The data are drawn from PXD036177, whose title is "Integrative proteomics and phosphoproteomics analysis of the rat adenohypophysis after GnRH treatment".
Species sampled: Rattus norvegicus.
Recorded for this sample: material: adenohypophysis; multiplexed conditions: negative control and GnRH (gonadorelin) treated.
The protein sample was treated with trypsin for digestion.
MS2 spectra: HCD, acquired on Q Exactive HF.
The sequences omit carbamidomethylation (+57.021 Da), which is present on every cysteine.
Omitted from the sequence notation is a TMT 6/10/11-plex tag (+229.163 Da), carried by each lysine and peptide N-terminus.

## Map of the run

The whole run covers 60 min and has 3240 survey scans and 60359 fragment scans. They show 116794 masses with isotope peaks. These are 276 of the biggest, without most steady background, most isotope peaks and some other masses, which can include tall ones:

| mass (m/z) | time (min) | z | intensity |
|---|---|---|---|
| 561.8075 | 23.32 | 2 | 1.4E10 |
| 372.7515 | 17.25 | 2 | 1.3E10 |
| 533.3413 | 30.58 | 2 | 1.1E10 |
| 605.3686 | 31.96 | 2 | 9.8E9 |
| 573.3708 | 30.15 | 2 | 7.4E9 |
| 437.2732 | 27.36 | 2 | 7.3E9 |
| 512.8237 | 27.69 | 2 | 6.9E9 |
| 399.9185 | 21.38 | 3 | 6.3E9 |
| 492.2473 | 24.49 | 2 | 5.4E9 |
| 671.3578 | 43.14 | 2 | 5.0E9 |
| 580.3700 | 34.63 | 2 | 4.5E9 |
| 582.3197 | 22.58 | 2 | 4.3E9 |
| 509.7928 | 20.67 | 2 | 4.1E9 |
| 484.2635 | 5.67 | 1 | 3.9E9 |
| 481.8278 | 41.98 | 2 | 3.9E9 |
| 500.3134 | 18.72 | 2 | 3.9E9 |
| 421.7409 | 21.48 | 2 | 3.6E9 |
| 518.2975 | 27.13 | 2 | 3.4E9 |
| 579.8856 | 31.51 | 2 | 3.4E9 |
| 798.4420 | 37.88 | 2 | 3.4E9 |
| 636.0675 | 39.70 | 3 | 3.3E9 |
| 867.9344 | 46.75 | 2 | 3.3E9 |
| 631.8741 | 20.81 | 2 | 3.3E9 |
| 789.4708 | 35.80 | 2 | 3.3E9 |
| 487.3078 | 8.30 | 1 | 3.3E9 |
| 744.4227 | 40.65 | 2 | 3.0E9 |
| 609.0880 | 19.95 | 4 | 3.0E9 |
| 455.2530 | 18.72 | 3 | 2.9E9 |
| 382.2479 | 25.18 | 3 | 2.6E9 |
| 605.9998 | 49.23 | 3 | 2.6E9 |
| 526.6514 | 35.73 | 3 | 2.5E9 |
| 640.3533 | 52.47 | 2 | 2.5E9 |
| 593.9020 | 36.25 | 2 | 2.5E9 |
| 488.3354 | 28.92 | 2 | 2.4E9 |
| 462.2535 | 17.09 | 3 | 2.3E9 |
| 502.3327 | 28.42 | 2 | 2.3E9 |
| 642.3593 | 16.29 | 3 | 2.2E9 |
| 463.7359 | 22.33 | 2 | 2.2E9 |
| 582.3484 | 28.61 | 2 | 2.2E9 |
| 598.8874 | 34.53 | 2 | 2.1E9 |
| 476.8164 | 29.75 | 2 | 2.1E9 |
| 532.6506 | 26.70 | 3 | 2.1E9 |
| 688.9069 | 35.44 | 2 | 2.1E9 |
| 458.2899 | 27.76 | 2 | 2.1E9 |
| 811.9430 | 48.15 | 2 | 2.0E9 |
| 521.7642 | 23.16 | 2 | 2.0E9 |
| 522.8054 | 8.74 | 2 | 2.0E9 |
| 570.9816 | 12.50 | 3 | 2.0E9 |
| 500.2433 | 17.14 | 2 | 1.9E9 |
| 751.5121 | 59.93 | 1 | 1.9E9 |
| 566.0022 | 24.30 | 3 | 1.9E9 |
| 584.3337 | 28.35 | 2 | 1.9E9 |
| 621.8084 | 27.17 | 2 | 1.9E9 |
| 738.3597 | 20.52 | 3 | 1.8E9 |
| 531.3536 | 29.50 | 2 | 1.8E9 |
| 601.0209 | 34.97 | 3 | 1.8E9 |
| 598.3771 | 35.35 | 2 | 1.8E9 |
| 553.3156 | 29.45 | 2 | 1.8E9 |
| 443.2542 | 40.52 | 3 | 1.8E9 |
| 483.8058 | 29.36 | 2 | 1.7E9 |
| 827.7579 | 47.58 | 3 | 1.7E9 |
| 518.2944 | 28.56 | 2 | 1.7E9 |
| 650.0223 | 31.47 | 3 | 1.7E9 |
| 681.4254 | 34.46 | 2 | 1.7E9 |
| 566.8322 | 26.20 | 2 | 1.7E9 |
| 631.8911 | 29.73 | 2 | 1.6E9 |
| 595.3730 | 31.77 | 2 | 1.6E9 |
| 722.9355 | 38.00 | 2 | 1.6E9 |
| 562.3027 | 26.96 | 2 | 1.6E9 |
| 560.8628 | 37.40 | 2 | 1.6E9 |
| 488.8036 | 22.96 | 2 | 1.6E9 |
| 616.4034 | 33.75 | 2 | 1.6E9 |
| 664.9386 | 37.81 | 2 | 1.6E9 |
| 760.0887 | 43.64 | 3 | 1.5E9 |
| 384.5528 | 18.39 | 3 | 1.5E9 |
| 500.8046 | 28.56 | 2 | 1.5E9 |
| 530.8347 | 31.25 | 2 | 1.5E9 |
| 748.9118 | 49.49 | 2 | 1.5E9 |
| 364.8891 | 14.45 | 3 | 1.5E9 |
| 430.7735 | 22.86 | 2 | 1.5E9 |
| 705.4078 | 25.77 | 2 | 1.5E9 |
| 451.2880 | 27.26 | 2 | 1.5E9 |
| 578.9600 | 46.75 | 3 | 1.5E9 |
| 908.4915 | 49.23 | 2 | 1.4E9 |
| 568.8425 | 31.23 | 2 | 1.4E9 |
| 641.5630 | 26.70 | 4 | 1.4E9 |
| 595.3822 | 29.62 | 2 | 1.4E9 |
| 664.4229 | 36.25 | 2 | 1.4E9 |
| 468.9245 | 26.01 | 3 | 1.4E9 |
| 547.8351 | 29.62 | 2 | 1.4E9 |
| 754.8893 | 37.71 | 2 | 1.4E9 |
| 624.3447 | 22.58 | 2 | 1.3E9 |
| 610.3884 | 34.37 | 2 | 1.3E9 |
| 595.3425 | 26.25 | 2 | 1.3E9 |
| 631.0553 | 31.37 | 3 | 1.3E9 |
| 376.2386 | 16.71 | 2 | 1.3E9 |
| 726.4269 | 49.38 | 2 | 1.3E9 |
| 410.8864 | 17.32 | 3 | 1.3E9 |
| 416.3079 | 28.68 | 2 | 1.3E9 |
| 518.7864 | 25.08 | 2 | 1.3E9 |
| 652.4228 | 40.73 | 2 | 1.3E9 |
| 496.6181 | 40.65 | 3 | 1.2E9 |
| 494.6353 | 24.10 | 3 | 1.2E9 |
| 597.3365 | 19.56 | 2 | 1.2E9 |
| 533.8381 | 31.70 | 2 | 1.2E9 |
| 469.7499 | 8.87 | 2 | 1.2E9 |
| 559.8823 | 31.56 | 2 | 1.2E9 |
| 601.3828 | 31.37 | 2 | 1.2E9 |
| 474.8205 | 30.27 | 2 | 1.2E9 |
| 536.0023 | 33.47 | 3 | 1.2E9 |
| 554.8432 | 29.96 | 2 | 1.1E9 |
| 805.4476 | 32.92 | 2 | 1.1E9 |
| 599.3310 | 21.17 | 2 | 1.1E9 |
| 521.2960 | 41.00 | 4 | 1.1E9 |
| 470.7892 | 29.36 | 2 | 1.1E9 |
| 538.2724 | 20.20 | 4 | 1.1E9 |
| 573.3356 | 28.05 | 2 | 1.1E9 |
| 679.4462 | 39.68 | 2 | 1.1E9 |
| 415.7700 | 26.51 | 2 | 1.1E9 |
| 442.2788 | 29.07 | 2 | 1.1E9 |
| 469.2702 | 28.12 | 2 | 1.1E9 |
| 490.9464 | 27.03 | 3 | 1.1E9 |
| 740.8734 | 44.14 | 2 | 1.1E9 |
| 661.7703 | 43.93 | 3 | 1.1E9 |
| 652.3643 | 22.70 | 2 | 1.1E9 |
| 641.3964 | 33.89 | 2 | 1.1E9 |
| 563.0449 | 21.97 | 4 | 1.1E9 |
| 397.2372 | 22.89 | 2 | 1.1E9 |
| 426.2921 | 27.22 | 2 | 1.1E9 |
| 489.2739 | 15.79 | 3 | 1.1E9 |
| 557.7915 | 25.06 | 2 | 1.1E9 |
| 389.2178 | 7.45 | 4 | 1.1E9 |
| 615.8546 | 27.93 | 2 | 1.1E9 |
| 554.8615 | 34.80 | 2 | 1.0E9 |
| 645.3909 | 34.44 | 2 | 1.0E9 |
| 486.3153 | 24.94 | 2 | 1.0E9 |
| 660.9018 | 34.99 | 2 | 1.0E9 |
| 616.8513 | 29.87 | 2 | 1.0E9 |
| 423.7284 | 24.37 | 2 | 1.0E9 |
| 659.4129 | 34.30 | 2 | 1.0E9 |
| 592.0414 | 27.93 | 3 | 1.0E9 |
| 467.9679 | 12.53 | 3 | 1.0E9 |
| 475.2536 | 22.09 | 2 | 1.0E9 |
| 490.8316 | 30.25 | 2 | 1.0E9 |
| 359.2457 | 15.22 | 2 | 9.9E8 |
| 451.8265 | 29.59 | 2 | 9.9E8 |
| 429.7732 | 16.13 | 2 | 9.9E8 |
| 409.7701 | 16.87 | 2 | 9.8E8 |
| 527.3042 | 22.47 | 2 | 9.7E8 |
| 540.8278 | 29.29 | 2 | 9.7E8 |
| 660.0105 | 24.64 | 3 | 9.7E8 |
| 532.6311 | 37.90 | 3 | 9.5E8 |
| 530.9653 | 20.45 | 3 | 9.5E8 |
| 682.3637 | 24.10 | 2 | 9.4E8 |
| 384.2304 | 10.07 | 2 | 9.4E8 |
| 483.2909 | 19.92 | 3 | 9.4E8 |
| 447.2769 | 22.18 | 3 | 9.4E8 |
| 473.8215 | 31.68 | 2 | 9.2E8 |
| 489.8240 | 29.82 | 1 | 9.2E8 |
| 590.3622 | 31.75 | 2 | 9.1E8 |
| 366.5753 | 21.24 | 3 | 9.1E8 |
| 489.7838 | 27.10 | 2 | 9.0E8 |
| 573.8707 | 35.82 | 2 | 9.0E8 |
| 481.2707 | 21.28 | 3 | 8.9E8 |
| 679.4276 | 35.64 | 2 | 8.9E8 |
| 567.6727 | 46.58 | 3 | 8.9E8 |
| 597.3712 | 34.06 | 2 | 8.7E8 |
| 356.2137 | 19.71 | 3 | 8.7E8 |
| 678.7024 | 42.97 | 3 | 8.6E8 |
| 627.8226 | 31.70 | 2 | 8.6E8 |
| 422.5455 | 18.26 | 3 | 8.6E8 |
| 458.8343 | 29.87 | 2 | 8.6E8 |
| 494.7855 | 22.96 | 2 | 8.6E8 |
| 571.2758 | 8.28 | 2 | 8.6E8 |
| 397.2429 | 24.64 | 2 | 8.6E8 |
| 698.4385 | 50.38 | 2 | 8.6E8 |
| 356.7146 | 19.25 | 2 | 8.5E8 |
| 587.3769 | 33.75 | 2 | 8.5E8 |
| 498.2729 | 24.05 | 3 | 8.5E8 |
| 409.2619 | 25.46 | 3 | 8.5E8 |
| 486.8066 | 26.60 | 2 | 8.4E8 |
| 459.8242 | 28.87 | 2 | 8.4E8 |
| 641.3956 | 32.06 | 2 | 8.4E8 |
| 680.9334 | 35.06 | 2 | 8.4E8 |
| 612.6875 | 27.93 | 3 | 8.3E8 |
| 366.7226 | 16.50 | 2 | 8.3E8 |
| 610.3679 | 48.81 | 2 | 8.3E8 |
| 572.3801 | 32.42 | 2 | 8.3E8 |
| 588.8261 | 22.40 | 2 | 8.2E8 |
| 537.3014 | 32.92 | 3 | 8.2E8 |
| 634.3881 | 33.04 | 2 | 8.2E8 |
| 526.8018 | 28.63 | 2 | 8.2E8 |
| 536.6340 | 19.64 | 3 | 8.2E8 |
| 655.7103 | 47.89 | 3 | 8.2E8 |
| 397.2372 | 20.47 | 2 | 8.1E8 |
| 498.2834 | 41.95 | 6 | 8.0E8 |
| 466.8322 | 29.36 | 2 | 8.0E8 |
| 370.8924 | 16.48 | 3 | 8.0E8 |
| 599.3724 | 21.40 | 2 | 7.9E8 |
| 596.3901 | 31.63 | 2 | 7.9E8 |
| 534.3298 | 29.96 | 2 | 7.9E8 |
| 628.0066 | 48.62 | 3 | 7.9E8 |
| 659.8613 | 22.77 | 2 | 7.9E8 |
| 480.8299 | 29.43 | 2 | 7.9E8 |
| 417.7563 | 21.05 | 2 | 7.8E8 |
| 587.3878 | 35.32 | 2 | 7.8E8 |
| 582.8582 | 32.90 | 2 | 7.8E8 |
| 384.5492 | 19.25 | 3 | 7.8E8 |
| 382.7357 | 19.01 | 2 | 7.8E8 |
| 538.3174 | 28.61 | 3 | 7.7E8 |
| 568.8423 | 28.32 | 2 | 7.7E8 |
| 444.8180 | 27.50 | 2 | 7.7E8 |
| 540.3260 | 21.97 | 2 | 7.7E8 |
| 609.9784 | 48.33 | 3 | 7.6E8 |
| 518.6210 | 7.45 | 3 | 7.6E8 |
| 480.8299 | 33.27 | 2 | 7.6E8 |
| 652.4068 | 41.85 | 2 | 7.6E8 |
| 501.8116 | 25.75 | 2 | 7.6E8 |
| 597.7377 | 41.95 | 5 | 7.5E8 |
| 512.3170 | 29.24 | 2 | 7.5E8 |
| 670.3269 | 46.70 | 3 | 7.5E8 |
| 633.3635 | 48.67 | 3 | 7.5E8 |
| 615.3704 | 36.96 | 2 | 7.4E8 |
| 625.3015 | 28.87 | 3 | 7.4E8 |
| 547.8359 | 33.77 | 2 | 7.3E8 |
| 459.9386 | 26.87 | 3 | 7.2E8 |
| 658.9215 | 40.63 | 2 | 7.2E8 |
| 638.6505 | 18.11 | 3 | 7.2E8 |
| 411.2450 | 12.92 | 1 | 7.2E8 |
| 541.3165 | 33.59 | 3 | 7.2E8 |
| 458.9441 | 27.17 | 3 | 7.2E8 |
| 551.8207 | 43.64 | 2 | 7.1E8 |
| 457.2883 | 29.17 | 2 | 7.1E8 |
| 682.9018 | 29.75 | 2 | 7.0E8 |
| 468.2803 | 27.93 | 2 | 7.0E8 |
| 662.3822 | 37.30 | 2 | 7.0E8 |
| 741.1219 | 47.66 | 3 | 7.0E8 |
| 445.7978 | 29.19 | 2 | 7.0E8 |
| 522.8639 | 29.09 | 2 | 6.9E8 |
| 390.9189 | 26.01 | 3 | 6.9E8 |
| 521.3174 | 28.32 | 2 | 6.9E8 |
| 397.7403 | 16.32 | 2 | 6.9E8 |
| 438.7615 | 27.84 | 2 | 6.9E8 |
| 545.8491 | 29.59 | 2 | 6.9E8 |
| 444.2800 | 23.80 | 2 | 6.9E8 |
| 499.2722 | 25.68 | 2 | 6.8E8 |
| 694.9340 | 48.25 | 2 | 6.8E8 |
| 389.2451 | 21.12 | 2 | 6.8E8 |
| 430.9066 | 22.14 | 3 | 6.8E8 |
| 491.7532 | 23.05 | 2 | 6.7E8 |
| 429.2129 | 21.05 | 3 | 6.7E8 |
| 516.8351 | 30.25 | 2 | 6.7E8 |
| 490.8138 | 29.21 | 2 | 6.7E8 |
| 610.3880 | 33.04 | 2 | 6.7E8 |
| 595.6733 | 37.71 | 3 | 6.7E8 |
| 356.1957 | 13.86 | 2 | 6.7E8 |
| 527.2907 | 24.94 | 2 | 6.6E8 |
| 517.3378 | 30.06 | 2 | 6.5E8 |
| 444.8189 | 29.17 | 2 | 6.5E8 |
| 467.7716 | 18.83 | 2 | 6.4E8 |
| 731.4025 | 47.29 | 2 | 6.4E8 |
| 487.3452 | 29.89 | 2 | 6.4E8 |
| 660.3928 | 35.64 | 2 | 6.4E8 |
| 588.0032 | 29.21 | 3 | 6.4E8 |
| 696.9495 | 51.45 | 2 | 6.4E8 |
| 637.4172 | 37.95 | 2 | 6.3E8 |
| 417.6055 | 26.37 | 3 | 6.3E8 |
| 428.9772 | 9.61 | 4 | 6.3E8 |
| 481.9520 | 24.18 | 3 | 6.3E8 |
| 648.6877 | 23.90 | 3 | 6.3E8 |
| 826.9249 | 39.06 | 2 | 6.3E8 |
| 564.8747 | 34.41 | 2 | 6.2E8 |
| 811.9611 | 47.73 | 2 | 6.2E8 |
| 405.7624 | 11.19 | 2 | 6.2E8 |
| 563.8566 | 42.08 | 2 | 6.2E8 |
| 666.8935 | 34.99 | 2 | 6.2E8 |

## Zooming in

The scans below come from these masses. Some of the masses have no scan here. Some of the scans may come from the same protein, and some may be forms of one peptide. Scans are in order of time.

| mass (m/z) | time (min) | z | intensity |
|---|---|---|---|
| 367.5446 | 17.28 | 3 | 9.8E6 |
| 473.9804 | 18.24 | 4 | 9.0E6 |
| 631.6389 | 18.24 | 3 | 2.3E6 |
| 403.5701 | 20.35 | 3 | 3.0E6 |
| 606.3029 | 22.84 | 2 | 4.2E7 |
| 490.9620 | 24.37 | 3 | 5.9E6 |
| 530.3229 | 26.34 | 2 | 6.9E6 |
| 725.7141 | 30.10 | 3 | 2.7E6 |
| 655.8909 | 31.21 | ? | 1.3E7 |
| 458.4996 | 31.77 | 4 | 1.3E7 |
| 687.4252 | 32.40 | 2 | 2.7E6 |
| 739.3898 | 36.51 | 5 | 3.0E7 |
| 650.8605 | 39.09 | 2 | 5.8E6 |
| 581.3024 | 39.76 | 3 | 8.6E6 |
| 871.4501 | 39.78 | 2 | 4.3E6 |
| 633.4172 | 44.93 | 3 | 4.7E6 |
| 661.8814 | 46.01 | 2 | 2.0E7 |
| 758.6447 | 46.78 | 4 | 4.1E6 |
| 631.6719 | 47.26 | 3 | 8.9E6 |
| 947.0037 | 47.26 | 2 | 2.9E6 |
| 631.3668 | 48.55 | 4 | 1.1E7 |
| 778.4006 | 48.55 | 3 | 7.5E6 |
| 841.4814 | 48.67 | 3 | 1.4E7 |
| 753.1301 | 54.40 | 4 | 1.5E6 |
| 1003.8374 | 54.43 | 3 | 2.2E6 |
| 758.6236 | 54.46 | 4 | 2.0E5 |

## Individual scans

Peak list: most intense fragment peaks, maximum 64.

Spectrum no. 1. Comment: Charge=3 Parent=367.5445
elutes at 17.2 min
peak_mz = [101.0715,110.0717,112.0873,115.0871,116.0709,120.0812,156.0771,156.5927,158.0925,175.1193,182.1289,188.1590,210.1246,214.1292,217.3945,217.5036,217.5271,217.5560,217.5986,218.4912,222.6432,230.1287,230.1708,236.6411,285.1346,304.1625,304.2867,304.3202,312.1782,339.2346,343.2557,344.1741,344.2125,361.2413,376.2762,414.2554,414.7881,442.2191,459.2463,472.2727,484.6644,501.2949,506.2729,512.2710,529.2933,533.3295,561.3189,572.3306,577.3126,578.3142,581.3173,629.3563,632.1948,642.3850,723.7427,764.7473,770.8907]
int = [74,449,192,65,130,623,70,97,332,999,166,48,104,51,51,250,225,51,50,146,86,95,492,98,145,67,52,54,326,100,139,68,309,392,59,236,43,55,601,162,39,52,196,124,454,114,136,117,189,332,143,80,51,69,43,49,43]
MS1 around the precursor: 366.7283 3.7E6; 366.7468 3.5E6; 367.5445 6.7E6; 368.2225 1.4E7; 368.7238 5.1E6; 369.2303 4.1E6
Candidate: NQGLFHR
Confidence in the match: 0.99
From: Death-inducer obliterator 1 (Dido1, A0A8I5ZXE0)
Identified fragments:
101.0715: imm(Q)
110.0717: imm(H)
112.0873: imm(R-NH3)
120.0812: imm(F)
156.5927: y2^2+
158.0925: y1-NH3
175.1193: y1
230.1287: y3^2+
230.1708: tag ion
285.1346: internal FH
312.1782: y2
344.2125: b1
442.2191: y3-NH3
459.2463: y3
472.2727: b2
501.2949: a3
512.2710: b3-NH3
529.2933: b3
572.3306: y4
629.3563: y5

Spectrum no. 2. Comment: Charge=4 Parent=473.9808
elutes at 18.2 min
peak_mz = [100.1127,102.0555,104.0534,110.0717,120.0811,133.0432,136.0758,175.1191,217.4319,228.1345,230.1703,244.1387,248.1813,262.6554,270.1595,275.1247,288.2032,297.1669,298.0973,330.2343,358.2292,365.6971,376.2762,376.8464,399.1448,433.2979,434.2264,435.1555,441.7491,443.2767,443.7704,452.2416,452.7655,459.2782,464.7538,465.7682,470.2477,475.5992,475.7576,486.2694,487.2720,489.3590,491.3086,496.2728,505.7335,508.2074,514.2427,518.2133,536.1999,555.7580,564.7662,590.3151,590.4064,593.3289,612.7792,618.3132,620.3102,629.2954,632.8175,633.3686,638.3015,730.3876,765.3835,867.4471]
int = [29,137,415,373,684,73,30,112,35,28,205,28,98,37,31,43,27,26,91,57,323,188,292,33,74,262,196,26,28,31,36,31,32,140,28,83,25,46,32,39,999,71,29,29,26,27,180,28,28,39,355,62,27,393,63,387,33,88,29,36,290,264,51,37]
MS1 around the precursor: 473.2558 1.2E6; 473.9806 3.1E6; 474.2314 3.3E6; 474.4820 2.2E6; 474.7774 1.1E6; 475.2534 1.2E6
Candidate: QEMFTCHHCGK
Confidence in the match: 0.99
From: Zinc finger protein 512 (Zfp512, A0A8I6A0X6)
Identified fragments:
102.0555: imm(E)
104.0534: imm(M)
110.0717: imm(H)
120.0811: imm(F)
133.0432: imm(C(cam))
230.1703: tag ion
275.1247: internal HH
297.1669: y3^2+
298.0973: internal CH
330.2343: a1
358.2292: b1
365.6971: y4^2+
376.2762: y1
376.8464: y7^3+
399.1448: internal TCH
433.2979: y2
434.2264: y5^2+
435.1555: internal CHH
459.2782: a2
470.2477: b2-NH3
487.2720: b2
505.7335: y6-NH3^2+
514.2427: y6^2+
536.1999: internal TCHH
555.7580: y7-H2O^2+
564.7662: y7^2+
590.3151: a3
593.3289: y3
618.3132: b3
629.2954: y8-H2O^2+
638.3015: y8^2+
730.3876: y4
765.3835: b4
867.4471: y5

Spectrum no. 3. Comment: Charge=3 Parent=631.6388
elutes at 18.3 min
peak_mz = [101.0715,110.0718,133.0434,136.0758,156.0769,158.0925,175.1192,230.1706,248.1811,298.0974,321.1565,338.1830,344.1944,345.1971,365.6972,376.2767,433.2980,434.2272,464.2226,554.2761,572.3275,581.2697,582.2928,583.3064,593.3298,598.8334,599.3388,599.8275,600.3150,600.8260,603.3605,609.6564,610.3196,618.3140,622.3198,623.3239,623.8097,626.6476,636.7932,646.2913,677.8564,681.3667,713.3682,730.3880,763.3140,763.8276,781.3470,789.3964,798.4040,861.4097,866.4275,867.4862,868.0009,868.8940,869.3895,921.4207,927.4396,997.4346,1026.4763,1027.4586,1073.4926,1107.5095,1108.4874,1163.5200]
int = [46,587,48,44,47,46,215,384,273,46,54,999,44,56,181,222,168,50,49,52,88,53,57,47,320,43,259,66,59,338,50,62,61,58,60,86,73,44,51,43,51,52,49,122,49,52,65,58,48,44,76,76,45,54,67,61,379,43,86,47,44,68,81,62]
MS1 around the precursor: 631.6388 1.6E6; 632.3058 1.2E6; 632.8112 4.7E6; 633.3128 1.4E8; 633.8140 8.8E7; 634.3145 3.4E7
Same neutral mass as scan 2, in a different charge state and at about the same time. The peaks in common include scan 2's b3, y1, y2, y3, y4, y4^2+ and y5^2+.
Candidate: QEMFTCHHCGK
Confidence in the match: 0.99
From: Zinc finger protein 512 (Zfp512, A0A8I6A0X6)
Identified fragments:
101.0715: imm(Q)
110.0718: imm(H)
133.0434: imm(C(cam))
230.1706: tag ion
365.6972: y4^2+
376.2767: y1
433.2980: y2
434.2272: y5^2+
593.3298: y3
618.3140: b3
713.3682: y4-NH3
730.3880: y4
866.4275: b5
1163.5200: b7

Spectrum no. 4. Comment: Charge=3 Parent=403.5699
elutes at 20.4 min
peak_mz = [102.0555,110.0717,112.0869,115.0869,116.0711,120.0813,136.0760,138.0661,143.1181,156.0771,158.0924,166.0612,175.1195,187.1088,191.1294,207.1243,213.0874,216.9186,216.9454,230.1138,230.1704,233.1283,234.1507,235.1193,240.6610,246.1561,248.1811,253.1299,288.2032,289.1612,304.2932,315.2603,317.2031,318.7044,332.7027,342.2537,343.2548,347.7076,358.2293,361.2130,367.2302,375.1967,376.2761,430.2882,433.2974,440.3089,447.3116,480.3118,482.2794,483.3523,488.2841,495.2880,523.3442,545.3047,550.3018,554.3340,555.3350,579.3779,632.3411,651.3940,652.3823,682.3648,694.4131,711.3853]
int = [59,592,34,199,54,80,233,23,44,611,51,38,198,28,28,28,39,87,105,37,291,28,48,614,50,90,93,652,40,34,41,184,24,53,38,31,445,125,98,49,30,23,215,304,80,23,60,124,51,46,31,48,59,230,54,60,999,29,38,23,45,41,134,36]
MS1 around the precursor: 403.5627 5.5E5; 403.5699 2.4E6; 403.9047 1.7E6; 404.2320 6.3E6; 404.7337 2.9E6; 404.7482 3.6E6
Candidate: ISPHGLEAR
Confidence in the match: 0.99
From: Ring finger and SPRY domain containing 1 (Rspry1, A0A0G2K1G4)
Identified fragments:
102.0555: imm(E)
110.0717: imm(H)
112.0869: imm(R-NH3)
158.0924: y1-NH3
175.1195: y1
230.1704: tag ion
246.1561: y2
315.2603: a1
332.7027: b4^2+
343.2548: b1
361.2130: b5^2+
375.1967: y3
430.2882: b2
482.2794: b7^2+
488.2841: y4
545.3047: y5
682.3648: y6

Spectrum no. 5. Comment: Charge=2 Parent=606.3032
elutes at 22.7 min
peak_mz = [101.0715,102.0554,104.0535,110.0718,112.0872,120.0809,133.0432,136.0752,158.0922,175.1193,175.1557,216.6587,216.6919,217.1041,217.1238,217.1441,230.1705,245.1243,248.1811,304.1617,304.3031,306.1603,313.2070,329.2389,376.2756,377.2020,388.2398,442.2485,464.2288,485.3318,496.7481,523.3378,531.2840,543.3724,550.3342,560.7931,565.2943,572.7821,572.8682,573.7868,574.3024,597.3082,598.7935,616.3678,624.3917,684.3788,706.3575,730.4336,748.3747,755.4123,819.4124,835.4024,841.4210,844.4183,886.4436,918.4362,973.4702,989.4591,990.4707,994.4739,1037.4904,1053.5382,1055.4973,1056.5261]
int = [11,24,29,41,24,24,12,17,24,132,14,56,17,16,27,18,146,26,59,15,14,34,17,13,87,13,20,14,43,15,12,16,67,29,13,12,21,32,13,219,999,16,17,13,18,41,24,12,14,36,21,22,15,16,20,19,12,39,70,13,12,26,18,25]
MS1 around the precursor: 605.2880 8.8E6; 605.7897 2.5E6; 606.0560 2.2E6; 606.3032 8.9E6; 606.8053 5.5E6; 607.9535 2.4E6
Candidate: M[Oxidation]ELEAMSR
Confidence in the match: 0.90
From: Dolichyl-diphosphooligosaccharide-protein glycosyltransferase subunit TMEM258 (Tmem258, A6I013)
Identified fragments:
102.0554: imm(E)
104.0535: imm(M)
112.0872: imm(R-NH3)
158.0922: y1-NH3
175.1193: y1
230.1705: tag ion
245.1243: y2-NH3
377.2020: b1
442.2485: b2-CH4SO
464.2288: y4
574.3024: prec-CH4SO^2+
684.3788: b4-CH4SO
706.3575: y6
748.3747: b4
755.4123: b5-CH4SO
819.4124: b5
835.4024: y7
1037.4904: b7

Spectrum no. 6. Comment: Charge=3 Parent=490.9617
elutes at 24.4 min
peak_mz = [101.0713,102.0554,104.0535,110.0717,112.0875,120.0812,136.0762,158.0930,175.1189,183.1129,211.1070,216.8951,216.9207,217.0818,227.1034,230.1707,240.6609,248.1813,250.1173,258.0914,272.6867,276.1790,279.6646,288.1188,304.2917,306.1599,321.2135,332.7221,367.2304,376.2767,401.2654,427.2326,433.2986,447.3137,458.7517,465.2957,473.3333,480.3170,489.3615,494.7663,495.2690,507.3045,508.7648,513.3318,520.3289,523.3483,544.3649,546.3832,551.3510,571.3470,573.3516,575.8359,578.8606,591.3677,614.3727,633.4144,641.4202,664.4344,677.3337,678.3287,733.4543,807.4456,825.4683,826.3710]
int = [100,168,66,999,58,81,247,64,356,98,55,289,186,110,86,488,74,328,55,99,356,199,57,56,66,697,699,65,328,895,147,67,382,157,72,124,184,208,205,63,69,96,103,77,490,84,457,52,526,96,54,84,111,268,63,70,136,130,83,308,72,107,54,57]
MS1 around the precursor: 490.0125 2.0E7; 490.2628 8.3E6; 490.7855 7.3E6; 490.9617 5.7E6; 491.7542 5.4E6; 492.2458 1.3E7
Candidate: HLALSEASGK
Confidence in the match: 0.99
From: LOC681708 protein (Tmem41a, A0A9K3Y6N6)
Identified fragments:
102.0554: imm(E)
110.0717: imm(H)
230.1707: tag ion
240.6609: b2^2+
276.1790: b3^2+
288.1188: internal SEA
332.7221: b4^2+
367.2304: b1
376.2767: y1
433.2986: y2
480.3170: b2
520.3289: y3
551.3510: b3
573.3516: y4-H2O
591.3677: y4
664.4344: b4
733.4543: b5-H2O
807.4456: y6

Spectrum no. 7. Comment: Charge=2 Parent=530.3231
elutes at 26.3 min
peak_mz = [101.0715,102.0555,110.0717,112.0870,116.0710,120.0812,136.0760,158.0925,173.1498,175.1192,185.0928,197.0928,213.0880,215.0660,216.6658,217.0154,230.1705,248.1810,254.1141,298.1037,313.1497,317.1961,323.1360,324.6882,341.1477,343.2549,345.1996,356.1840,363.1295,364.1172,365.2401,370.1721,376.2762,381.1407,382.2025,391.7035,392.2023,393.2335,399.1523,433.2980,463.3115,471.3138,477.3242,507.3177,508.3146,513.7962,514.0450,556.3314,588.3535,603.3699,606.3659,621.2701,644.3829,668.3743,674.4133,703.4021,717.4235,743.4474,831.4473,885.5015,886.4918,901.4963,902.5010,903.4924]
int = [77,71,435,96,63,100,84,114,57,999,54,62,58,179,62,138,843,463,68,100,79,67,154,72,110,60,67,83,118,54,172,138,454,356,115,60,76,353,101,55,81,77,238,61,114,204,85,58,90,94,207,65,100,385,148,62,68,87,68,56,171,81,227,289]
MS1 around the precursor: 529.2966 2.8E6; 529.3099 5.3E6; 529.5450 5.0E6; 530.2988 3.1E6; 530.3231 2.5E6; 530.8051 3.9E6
Candidate: TLGIEAAR
Confidence in the match: 0.40
Other contenders: TLGLEAAR (0.40)
From: Nestin (Nes, P21263)
Identified fragments under the best match:
102.0555: imm(E)
112.0870: imm(R-NH3)
158.0925: y1-NH3
175.1192: y1
230.1705: tag ion
317.1961: y3
743.4474: b5

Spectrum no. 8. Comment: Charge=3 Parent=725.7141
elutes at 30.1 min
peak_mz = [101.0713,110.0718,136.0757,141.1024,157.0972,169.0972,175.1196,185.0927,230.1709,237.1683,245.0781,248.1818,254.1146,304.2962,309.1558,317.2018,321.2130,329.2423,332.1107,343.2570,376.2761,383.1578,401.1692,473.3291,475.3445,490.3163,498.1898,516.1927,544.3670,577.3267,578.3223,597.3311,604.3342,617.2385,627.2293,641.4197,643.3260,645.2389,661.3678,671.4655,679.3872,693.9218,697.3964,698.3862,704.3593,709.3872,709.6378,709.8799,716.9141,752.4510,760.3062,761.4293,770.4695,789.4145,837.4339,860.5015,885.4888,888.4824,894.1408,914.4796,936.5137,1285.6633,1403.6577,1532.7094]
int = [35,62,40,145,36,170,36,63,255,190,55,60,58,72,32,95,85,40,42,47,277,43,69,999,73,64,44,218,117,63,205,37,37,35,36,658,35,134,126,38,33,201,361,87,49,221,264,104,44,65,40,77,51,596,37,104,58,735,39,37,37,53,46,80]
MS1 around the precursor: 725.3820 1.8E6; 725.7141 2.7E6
Candidate: ICTGQVPSSEDEPAPK at M+2
Confidence in the match: 0.99
From: Death-inducer obliterator 1 (Dido1, A0A8I5ZXE0)
Identified fragments:
101.0713: imm(Q)
141.1024: internal PA-CO
157.0972: internal PS-CO
169.0972: internal PA
185.0927: internal PS
230.1709: tag ion
237.1683: y2^2+
245.0781: internal ED
321.2130: y4^2+
332.1107: internal SED
343.2570: b1
376.2761: y1
401.1692: internal PSSE
473.3291: y2
516.1927: internal PSSED
544.3670: y3
604.3342: b3
641.4197: y4
643.3260: y10^2+
645.2389: internal PSSEDE
752.4510: y5-H2O
770.4695: y5
789.4145: b5
885.4888: y6
888.4824: b6
1403.6577: b11
1532.7094: b12

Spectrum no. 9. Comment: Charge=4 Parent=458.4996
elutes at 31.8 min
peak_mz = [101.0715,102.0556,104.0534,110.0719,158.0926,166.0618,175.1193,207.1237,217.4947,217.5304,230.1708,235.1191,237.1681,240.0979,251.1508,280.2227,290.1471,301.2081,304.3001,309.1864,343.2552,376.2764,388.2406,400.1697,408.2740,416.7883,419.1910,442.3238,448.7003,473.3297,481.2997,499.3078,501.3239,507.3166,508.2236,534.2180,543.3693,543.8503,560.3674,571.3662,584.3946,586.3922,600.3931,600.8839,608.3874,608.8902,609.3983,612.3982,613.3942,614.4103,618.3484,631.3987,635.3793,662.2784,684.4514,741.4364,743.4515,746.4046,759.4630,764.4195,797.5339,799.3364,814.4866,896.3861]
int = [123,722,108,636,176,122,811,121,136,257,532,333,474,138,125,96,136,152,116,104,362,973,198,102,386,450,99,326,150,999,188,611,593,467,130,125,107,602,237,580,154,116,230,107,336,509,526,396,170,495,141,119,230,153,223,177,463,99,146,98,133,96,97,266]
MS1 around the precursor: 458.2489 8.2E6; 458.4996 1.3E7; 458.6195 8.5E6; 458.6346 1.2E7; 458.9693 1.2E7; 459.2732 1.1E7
Candidate: LVELIHPHQDEDR at M+1
Confidence in the match: 0.99
From: Protein phosphatase 6, regulatory subunit 2 (Ppp6r2, A0A0G2JV49)
Identified fragments:
101.0715: imm(Q)
102.0556: imm(E)
110.0719: imm(H)
158.0926: y1-NH3
175.1193: y1
230.1708: tag ion
290.1471: y2
343.2552: b1
400.1697: y6^2+
419.1910: y3
442.3238: b2
448.7003: y7^2+
507.3166: b7-H2O^2+
508.2236: y8-H2O^2+
534.2180: y4
543.3693: a3
571.3662: b3
662.2784: y5
684.4514: b4
797.5339: b5
799.3364: y6
896.3861: y7

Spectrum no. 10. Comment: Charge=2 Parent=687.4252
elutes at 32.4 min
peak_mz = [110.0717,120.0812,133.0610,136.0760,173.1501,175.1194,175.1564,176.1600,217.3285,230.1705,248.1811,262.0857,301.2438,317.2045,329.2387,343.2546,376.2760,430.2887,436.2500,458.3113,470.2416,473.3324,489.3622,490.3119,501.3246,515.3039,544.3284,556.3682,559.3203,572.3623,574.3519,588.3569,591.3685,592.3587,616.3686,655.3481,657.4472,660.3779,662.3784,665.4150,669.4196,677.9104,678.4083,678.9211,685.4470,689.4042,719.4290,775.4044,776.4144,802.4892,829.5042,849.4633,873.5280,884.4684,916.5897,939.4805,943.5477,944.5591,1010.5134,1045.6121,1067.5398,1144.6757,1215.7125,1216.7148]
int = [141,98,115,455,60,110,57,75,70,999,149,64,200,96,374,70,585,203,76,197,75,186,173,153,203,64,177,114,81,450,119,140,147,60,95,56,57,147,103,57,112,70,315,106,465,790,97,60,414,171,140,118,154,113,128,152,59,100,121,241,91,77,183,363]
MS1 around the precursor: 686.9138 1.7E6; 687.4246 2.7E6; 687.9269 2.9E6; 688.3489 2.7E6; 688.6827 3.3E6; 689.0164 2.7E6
Candidate: VTAALPSEK
Confidence in the match: 0.99
From: Death-inducer obliterator 1 (Dido1, A0A8I5ZXE0)
Identified fragments:
230.1705: tag ion
301.2438: a1
329.2387: b1
376.2760: y1
430.2887: b2
473.3324: a3
501.3246: b3
572.3623: b4
657.4472: a5
685.4470: b5
689.4042: y4
802.4892: y5
873.5280: y6
944.5591: y7
1045.6121: y8

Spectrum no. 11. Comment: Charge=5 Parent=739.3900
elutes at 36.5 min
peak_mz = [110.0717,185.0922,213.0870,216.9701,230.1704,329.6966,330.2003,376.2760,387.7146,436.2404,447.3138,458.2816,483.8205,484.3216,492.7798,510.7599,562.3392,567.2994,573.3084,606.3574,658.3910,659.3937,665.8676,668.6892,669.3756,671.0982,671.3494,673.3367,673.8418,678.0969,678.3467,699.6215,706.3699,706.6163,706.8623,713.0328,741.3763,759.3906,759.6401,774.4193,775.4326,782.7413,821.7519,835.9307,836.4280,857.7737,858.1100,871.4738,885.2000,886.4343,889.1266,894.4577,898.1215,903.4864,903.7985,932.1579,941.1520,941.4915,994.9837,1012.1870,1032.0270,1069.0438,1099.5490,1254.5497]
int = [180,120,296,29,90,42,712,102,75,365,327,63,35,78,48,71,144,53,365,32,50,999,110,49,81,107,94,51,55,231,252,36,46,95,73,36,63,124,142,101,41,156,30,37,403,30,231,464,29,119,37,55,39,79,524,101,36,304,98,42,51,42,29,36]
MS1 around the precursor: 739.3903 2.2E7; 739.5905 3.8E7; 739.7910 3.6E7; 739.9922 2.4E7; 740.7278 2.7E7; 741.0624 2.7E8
Candidate: no peptide assigned

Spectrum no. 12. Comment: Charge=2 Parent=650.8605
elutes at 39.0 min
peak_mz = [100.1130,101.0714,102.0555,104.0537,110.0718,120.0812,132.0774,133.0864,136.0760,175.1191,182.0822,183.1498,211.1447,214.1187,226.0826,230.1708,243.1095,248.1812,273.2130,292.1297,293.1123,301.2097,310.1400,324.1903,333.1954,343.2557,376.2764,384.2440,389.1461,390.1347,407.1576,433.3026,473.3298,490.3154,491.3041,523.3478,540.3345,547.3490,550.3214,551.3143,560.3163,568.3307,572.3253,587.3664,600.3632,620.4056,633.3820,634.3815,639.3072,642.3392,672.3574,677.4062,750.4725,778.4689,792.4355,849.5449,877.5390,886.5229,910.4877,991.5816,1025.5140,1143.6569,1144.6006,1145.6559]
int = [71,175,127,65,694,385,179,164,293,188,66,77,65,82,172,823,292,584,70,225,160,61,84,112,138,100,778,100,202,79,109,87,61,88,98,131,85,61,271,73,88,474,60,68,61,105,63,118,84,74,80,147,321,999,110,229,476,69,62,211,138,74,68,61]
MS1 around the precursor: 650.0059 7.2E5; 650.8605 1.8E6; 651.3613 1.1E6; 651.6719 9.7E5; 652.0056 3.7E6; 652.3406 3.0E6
Candidate: not identified

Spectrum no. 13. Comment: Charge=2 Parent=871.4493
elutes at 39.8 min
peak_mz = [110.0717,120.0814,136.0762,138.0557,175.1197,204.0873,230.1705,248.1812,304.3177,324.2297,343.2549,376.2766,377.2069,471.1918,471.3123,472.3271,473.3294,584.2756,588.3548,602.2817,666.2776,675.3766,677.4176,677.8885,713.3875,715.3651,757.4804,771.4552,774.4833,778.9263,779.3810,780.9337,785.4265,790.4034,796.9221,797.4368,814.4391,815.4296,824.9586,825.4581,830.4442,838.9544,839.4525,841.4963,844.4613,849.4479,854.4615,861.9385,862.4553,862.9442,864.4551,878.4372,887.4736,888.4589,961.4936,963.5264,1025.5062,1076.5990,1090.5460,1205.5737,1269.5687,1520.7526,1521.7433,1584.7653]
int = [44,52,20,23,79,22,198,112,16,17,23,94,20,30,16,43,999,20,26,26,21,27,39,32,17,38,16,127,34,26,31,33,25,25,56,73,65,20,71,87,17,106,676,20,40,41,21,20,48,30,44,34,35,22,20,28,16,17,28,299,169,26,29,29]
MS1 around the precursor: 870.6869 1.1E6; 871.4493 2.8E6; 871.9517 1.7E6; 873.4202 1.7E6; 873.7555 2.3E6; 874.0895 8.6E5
Candidate: M[Oxidation]CEIVFEDPK
Confidence in the match: 0.99
From: Bifunctional glutamate/proline--tRNA ligase (Eprs1, A0A8I6GJ92)
Identified fragments:
120.0814: imm(F)
230.1705: tag ion
376.2766: y1
377.2069: b1
473.3294: y2
588.3548: y3
602.2817: b3-CH4SO
666.2776: b3
715.3651: b4-CH4SO
839.4525: prec-CH4SO^2+
862.4553: prec-H2O^2+
862.9442: prec-NH3^2+
864.4551: y5
878.4372: b5
963.5264: y6
1025.5062: b6
1076.5990: y7
1090.5460: b7-CH4SO
1205.5737: b8-CH4SO
1269.5687: b8

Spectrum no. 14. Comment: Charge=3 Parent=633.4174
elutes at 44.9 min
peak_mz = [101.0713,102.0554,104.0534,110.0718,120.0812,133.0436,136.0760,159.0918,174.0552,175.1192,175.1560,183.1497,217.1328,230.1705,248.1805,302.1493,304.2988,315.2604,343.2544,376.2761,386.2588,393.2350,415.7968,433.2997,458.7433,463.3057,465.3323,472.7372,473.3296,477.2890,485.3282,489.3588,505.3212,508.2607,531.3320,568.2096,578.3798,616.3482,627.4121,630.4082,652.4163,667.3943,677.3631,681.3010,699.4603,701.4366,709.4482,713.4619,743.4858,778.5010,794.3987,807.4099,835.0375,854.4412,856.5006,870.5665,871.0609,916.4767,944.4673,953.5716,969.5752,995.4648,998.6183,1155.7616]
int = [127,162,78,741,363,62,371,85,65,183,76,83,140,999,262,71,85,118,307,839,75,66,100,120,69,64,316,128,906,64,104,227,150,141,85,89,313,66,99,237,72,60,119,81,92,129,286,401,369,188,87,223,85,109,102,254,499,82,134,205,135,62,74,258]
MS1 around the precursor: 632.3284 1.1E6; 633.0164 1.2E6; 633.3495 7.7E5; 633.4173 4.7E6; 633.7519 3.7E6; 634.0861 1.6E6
Candidate: LTSVLPEVKPK
Confidence in the match: 0.99
From: Histone-lysine N-methyltransferase 2D (Kmt2d, A0A0G2JVD6)
Identified fragments:
102.0554: imm(E)
230.1705: tag ion
315.2604: a1
343.2544: b1
376.2761: y1
415.7968: y3^2+
465.3323: y4^2+
473.3296: y2
531.3320: b3
578.3798: y6^2+
627.4121: prec-H2O^3+
630.4082: b4
713.4619: b9^2+
743.4858: b5
778.5010: y10^2+
969.5752: b7
1155.7616: y6

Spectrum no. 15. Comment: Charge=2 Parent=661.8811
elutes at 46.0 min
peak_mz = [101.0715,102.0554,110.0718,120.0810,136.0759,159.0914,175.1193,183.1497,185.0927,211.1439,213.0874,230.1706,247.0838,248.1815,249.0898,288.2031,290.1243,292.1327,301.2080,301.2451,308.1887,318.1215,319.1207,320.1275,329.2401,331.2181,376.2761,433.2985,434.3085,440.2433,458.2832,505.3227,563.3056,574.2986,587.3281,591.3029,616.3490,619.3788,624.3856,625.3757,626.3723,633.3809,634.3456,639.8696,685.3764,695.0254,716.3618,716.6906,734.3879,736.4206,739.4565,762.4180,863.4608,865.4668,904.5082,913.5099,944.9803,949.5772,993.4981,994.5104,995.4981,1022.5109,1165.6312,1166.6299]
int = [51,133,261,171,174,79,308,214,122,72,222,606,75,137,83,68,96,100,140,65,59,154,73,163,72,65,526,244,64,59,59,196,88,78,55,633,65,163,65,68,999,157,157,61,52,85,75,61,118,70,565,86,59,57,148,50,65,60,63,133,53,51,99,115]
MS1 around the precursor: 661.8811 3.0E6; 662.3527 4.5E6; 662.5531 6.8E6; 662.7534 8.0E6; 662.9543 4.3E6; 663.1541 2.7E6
Candidate: VEEFLTTVR
Confidence in the match: 0.90
From: Death-inducer obliterator 1 (Dido1, A0A8I5ZXE0)
Identified fragments:
102.0554: imm(E)
120.0810: imm(F)
175.1193: y1
230.1706: tag ion
301.2451: a1
329.2401: b1
458.2832: b2
587.3281: b3
734.3879: b4
736.4206: y6
865.4668: y7
994.5104: y8
Further peaks fit a co-eluting peptide: APLDIPIPDPPPKDDEM[Oxidation]ETEQEK/5 at m/z 662.35, with y1 376.2761, b4 626.3723, b5 739.4565, y4 762.4180, y5 863.4608

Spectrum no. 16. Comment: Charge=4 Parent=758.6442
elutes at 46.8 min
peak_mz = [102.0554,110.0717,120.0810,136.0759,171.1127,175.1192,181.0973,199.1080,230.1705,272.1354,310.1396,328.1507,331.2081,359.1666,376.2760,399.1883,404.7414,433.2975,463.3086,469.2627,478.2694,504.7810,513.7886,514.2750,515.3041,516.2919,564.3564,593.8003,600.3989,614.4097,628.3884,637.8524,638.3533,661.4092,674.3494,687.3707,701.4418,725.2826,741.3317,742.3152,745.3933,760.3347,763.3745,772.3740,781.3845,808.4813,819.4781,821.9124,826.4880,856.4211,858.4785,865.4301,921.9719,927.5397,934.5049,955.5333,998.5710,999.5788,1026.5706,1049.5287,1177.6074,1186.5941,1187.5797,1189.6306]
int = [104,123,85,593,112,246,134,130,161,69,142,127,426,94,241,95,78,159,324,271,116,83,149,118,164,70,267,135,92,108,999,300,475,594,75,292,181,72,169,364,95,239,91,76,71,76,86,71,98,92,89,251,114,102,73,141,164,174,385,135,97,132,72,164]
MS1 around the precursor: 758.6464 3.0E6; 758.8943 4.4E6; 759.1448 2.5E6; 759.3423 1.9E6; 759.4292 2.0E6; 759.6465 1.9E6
Candidate: DLGLPTEAYISVEEVHDDGTPTSK
Confidence in the match: 0.99
From: 26S proteasome non-ATPase regulatory subunit 7 (Psmd7, A6IZ06)
Identified fragments:
102.0554: imm(E)
110.0717: imm(H)
136.0759: imm(Y)
171.1127: internal LG
181.0973: internal PT-H2O
199.1080: internal PT
230.1705: tag ion
310.1396: internal PTE-H2O
328.1507: internal PTE
331.2081: y4^2+
376.2760: y1
399.1883: internal PTEA
463.3086: y2
515.3041: b3
564.3564: y3
593.8003: y9^2+
628.3884: b4
661.4092: y4
763.3745: y12-H2O^2+
772.3740: y12^2+
808.4813: b6-H2O
819.4781: y6
821.9124: y13^2+
826.4880: b6
856.4211: y14-H2O^2+
865.4301: y14^2+
921.9719: y15^2+
934.5049: y7
955.5333: b7
1026.5706: b8
1049.5287: y8
1186.5941: y9
1189.6306: b9
Further peaks fit a co-eluting peptide: SALLSPEAPPEGGGSFLGK/3 at m/z 758.09, with y2 433.2975, b4 614.4097, b5 701.4418, b7 927.5397, b8 998.5710

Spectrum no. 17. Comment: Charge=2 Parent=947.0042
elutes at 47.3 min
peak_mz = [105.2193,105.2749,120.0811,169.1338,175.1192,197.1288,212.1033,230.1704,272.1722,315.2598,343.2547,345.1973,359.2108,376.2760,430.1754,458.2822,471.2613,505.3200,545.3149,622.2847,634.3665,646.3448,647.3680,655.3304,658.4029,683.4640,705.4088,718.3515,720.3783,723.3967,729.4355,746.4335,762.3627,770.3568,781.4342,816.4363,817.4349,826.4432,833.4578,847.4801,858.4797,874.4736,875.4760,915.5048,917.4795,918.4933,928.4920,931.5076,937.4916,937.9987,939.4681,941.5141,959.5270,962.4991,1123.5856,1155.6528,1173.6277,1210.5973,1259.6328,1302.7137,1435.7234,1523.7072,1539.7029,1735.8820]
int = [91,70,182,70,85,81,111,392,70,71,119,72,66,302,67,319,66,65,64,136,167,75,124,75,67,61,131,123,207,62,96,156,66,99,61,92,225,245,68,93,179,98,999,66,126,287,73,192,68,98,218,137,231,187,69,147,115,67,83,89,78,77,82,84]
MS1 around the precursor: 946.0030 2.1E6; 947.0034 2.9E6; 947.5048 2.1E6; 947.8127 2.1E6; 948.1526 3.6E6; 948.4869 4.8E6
Candidate: LDFDLEPEAPPAPPR
Confidence in the match: 0.99
From: protein kinase C (Pkn2, A0ABK0LLU6)
Identified fragments:
120.0811: imm(F)
175.1192: y1
230.1704: tag ion
272.1722: y2
315.2598: a1
343.2547: b1
458.2822: b2
634.3665: y6
705.4088: y7
720.3783: b4
816.4363: y8-H2O
833.4578: b5
931.5076: y9
937.9987: prec-H2O^2+
962.4991: b6
1173.6277: y11
1259.6328: b9
1435.7234: y13

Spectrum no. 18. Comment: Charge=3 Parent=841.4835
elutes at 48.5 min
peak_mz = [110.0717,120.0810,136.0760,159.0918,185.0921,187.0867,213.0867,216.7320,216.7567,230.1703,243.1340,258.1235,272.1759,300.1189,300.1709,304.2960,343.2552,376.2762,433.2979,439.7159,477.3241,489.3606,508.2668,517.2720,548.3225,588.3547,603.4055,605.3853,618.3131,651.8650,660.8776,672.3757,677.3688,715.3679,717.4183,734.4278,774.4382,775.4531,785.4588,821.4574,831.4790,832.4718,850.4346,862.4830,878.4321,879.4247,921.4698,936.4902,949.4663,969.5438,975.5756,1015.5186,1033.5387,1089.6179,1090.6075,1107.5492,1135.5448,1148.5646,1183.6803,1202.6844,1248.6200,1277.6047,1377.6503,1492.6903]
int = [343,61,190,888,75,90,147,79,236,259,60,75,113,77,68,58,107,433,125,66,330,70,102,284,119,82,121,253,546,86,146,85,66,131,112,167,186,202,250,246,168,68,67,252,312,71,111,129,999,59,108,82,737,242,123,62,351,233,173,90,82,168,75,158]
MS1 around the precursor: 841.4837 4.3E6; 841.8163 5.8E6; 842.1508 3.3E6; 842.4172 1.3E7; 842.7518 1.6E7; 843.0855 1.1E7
Candidate: LAEELPSLTHLNLSGN[Deamidated]NLK
Confidence in the match: 0.95
From: Acidic leucine-rich nuclear phosphoprotein 32 family member B (Anp32b, Q9EST6)
Identified fragments:
110.0717: imm(H)
230.1703: tag ion
343.2552: b1
376.2762: y1
489.3606: y2
603.4055: y3
651.8650: b10-H2O^2+
660.8776: b10^2+
672.3757: b4
717.4183: b11^2+
774.4382: b12^2+
775.4531: y5
785.4588: b5
862.4830: y6
969.5438: b7
975.5756: y7
1089.6179: y8
1090.6075: y18^2+
1183.6803: b9
1202.6844: y9

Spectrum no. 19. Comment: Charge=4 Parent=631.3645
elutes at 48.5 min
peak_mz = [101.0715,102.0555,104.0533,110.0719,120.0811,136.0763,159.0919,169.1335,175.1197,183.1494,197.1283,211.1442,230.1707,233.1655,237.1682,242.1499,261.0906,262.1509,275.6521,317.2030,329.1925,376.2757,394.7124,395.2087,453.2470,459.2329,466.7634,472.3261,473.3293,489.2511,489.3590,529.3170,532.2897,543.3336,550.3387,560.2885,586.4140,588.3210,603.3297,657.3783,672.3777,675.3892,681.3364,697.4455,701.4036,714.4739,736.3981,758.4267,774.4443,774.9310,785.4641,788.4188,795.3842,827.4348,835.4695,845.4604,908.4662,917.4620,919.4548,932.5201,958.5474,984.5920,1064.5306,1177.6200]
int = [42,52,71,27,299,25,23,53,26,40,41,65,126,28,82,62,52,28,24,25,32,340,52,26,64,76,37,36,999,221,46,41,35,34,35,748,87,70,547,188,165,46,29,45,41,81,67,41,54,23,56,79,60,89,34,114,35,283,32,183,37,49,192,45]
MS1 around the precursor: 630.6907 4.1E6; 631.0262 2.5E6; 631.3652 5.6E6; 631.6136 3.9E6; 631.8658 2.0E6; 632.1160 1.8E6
Same neutral mass as scan 18, at another charge and at about the same time. A modification may sit on another residue here, which would move the fragments between the two sites. The peaks in common include that scan's b4, b5, b12^2+, y1 and y2.
Candidate: LAEELPSLTHLNLSGNN[Deamidated]LK
Confidence in the match: 0.55
Other contenders: LAEELPSLTHLNLSGN[Deamidated]NLK (0.10)
From: Acidic leucine-rich nuclear phosphoprotein 32 family member B (Anp32b, Q9EST6), if the peptide is right
Identified fragments under the best match:
102.0555: imm(E)
110.0719: imm(H)
230.1707: tag ion
376.2757: y1
489.3590: y2
543.3336: b3
672.3777: b4
701.4036: y4-NH3
758.4267: y5-NH3
774.4443: b12^2+
785.4641: b5
845.4604: y6-NH3
958.5474: y7-NH3

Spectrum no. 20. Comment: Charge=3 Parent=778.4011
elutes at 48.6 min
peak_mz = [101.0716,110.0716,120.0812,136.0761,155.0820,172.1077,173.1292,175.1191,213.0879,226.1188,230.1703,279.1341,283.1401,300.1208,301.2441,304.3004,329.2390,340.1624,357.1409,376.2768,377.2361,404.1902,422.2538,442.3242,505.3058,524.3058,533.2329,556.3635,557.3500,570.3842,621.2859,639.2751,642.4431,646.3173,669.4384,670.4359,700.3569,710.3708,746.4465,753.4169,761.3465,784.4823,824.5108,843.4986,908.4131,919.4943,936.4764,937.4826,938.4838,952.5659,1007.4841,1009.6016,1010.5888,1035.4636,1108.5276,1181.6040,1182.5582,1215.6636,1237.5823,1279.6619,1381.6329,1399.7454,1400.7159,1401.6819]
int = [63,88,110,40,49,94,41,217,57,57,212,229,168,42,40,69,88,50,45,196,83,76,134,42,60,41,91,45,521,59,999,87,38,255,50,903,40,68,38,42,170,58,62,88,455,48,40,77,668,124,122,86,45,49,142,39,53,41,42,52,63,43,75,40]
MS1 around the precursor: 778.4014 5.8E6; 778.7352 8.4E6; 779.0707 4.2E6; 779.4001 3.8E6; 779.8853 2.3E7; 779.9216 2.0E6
Candidate: VLDIPGQGSETVFDIENDR
Confidence in the match: 0.99
From: protein kinase C (Pkn2, A0ABK0LLU6)
Identified fragments:
101.0716: imm(Q)
120.0812: imm(F)
155.0820: internal PG
175.1191: y1
230.1703: tag ion
283.1401: internal PGQ
301.2441: a1
329.2390: b1
340.1624: internal PGQG
404.1902: y3
442.3242: b2
533.2329: y4
557.3500: b3
642.4431: a4
646.3173: y5
670.4359: b4
761.3465: y6
824.5108: b6
908.4131: y7
952.5659: b7
1007.4841: y8
1009.6016: b8
1108.5276: y9
1237.5823: y10
1381.6329: y12

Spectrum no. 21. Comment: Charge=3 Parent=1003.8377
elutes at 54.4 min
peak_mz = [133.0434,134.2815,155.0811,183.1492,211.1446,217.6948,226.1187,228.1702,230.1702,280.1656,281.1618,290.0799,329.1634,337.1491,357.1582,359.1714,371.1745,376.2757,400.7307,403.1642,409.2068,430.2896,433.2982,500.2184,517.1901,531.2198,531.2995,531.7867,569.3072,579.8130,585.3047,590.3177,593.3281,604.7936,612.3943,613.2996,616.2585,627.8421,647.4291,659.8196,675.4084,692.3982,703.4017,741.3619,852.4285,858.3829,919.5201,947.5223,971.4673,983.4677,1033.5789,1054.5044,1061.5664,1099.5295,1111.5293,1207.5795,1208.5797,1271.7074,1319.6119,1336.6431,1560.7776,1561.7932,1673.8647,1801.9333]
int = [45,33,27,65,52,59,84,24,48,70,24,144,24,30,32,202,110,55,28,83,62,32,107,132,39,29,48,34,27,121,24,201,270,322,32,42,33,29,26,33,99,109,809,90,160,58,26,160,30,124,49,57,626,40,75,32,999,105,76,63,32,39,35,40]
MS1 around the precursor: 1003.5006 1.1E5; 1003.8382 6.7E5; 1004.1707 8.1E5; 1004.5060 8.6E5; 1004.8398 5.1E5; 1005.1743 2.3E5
Candidate: SLCIPFNPLCELQPGAMCVCGK
Confidence in the match: 0.99
From: Bifunctional glutamate/proline--tRNA ligase (Eprs1, A0A8I6GJ92)
Identified fragments:
133.0434: imm(C(cam))
155.0811: internal PG
183.1492: internal IP-CO
211.1446: internal IP
226.1187: internal QP
230.1702: tag ion
290.0799: internal CE
357.1582: internal PGAM
359.1714: internal PFN
371.1745: internal CIP
376.2757: y1
403.1642: internal LCE
430.2896: b2
433.2982: y2
500.2184: internal PLCE
517.1901: internal PGAMC
531.2198: internal CELQ
569.3072: internal PFNPL
590.3177: b3
593.3281: y3
604.7936: y9^2+
613.2996: internal PLCEL
616.2585: internal PGAMCV
675.4084: a4
692.3982: y4
703.4017: b4
741.3619: internal PLCELQ
852.4285: y5
947.5223: b6
983.4677: y6
1033.5789: a7
1054.5044: y7
1061.5664: b7
1111.5293: y8
1208.5797: y9
1271.7074: b9
1319.6119: y10-NH3
1336.6431: y10
1560.7776: b11
1561.7932: b11 iso1
1673.8647: b12
1801.9333: b13

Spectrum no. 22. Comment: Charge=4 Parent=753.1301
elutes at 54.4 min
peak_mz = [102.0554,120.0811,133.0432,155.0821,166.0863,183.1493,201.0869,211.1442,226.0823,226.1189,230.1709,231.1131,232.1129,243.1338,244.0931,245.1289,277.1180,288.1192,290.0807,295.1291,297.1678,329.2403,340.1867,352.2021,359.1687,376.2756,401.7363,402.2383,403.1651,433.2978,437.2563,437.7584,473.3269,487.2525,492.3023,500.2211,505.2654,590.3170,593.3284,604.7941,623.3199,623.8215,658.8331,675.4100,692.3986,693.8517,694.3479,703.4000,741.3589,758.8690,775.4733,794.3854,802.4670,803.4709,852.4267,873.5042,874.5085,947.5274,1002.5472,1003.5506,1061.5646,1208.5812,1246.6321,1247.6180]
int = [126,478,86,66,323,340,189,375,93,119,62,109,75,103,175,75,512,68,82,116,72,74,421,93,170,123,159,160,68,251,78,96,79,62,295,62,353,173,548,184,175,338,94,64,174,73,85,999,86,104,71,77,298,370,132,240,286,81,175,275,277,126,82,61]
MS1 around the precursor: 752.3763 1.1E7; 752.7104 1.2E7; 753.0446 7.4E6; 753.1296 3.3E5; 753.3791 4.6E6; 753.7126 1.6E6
Same neutral mass as scan 21, at another charge and at about the same time. Recurring here: that scan's b7, y1, y2, y3, y4, y5, y9 and y9^2+.
Candidate: SLCIPFNPLCELQPGAMCVCGK
Confidence in the match: 0.90
From: Bifunctional glutamate/proline--tRNA ligase (Eprs1, A0A8I6GJ92)
Identified fragments:
102.0554: imm(E)
120.0811: imm(F)
133.0432: imm(C(cam))
226.1189: internal PGA
230.1709: tag ion
297.1678: y3^2+
359.1687: internal PFN
376.2756: y1
403.1651: internal LCE
433.2978: y2
500.2211: internal PLCE
590.3170: b3
593.3284: y3
604.7941: y9^2+
675.4100: a4
692.3986: y4
703.4000: b4
741.3589: internal PLCELQ
852.4267: y5
947.5274: b6
1061.5646: b7
1208.5812: y9

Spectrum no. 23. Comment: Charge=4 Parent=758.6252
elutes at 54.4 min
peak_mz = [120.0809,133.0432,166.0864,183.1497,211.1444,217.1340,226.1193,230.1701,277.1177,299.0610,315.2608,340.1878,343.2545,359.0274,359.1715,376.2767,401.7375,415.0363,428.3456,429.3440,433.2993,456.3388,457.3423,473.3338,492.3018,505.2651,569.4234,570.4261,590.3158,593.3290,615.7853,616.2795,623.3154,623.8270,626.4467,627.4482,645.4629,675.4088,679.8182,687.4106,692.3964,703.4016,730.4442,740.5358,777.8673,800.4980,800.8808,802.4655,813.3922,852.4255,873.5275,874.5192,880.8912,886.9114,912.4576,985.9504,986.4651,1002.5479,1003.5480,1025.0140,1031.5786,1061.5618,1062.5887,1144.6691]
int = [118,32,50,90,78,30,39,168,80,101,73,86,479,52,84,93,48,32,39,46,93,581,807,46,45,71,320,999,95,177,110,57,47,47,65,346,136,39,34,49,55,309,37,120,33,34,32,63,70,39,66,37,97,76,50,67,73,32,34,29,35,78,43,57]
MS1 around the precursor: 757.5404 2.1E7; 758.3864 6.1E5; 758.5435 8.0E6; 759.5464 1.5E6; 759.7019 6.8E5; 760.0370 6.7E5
Candidate: none found

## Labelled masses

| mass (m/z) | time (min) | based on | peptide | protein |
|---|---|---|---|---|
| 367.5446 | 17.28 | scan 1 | NQGLFHR | Dido1 |
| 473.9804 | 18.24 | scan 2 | QEMFTCHHCGK | Zfp512 |
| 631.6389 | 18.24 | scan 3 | QEMFTCHHCGK | Zfp512 |
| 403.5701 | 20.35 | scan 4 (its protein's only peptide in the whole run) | ISPHGLEAR | Rspry1 (rests on one peptide) |
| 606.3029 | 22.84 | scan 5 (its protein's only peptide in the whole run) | M[Oxidation]ELEAMSR | Tmem258 (rests on one peptide) |
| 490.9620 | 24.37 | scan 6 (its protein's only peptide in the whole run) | HLALSEASGK | Tmem41a (rests on one peptide) |
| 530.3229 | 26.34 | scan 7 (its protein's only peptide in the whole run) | TLGIEAAR (I or L uncertain) | Nes (rests on one peptide) |
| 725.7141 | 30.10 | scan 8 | ICTGQVPSSEDEPAPK at M+2 | Dido1 |
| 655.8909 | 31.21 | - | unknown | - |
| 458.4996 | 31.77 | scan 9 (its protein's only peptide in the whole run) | LVELIHPHQDEDR at M+1 | Ppp6r2 (rests on one peptide) |
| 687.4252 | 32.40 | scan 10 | VTAALPSEK | Dido1 |
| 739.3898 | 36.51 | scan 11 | unknown | - |
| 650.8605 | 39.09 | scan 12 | unknown | - |
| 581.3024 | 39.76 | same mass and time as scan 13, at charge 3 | M[Oxidation]CEIVFEDPK | Eprs1 |
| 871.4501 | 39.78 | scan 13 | M[Oxidation]CEIVFEDPK | Eprs1 |
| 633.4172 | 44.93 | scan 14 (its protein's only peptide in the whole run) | LTSVLPEVKPK | Kmt2d (rests on one peptide) |
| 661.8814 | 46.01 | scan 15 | VEEFLTTVR | Dido1 |
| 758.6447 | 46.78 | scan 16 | DLGLPTEAYISVEEVHDDGTPTSK | Psmd7 |
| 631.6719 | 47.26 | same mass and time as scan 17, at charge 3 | LDFDLEPEAPPAPPR | Pkn2 |
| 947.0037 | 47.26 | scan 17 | LDFDLEPEAPPAPPR | Pkn2 |
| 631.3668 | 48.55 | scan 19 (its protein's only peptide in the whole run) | LAEELPSLTHLNLSGNN[Deamidated]LK (uncertain) | Anp32b, if the peptide is right (rests on one peptide) |
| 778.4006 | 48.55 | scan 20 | VLDIPGQGSETVFDIENDR | Pkn2 |
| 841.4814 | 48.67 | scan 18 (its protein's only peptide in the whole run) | LAEELPSLTHLNLSGN[Deamidated]NLK | Anp32b (rests on one peptide) |
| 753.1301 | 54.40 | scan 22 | SLCIPFNPLCELQPGAMCVCGK | Eprs1 |
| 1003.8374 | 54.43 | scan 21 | SLCIPFNPLCELQPGAMCVCGK | Eprs1 |
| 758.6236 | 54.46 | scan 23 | unknown | - |

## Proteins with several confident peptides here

- Scans 1, 8, 10 and 15: 4 peptides of Death-inducer obliterator 1 (Dido1, A0A8I5ZXE0). These scans cover residues 72-80, 736-742, 853-868 and 1228-1236 of its 2258 residues.
- Scans 13, 21 and 22: 2 peptides of Bifunctional glutamate/proline--tRNA ligase (Eprs1, A0A8I6GJ92). These scans cover residues 1258-1267 and 1485-1506 of its 1519 residues.
- Scans 17 and 20: 2 peptides of protein kinase C (Pkn2, A0ABK0LLU6). These scans cover residues 571-585 and 600-618 of its 989 residues.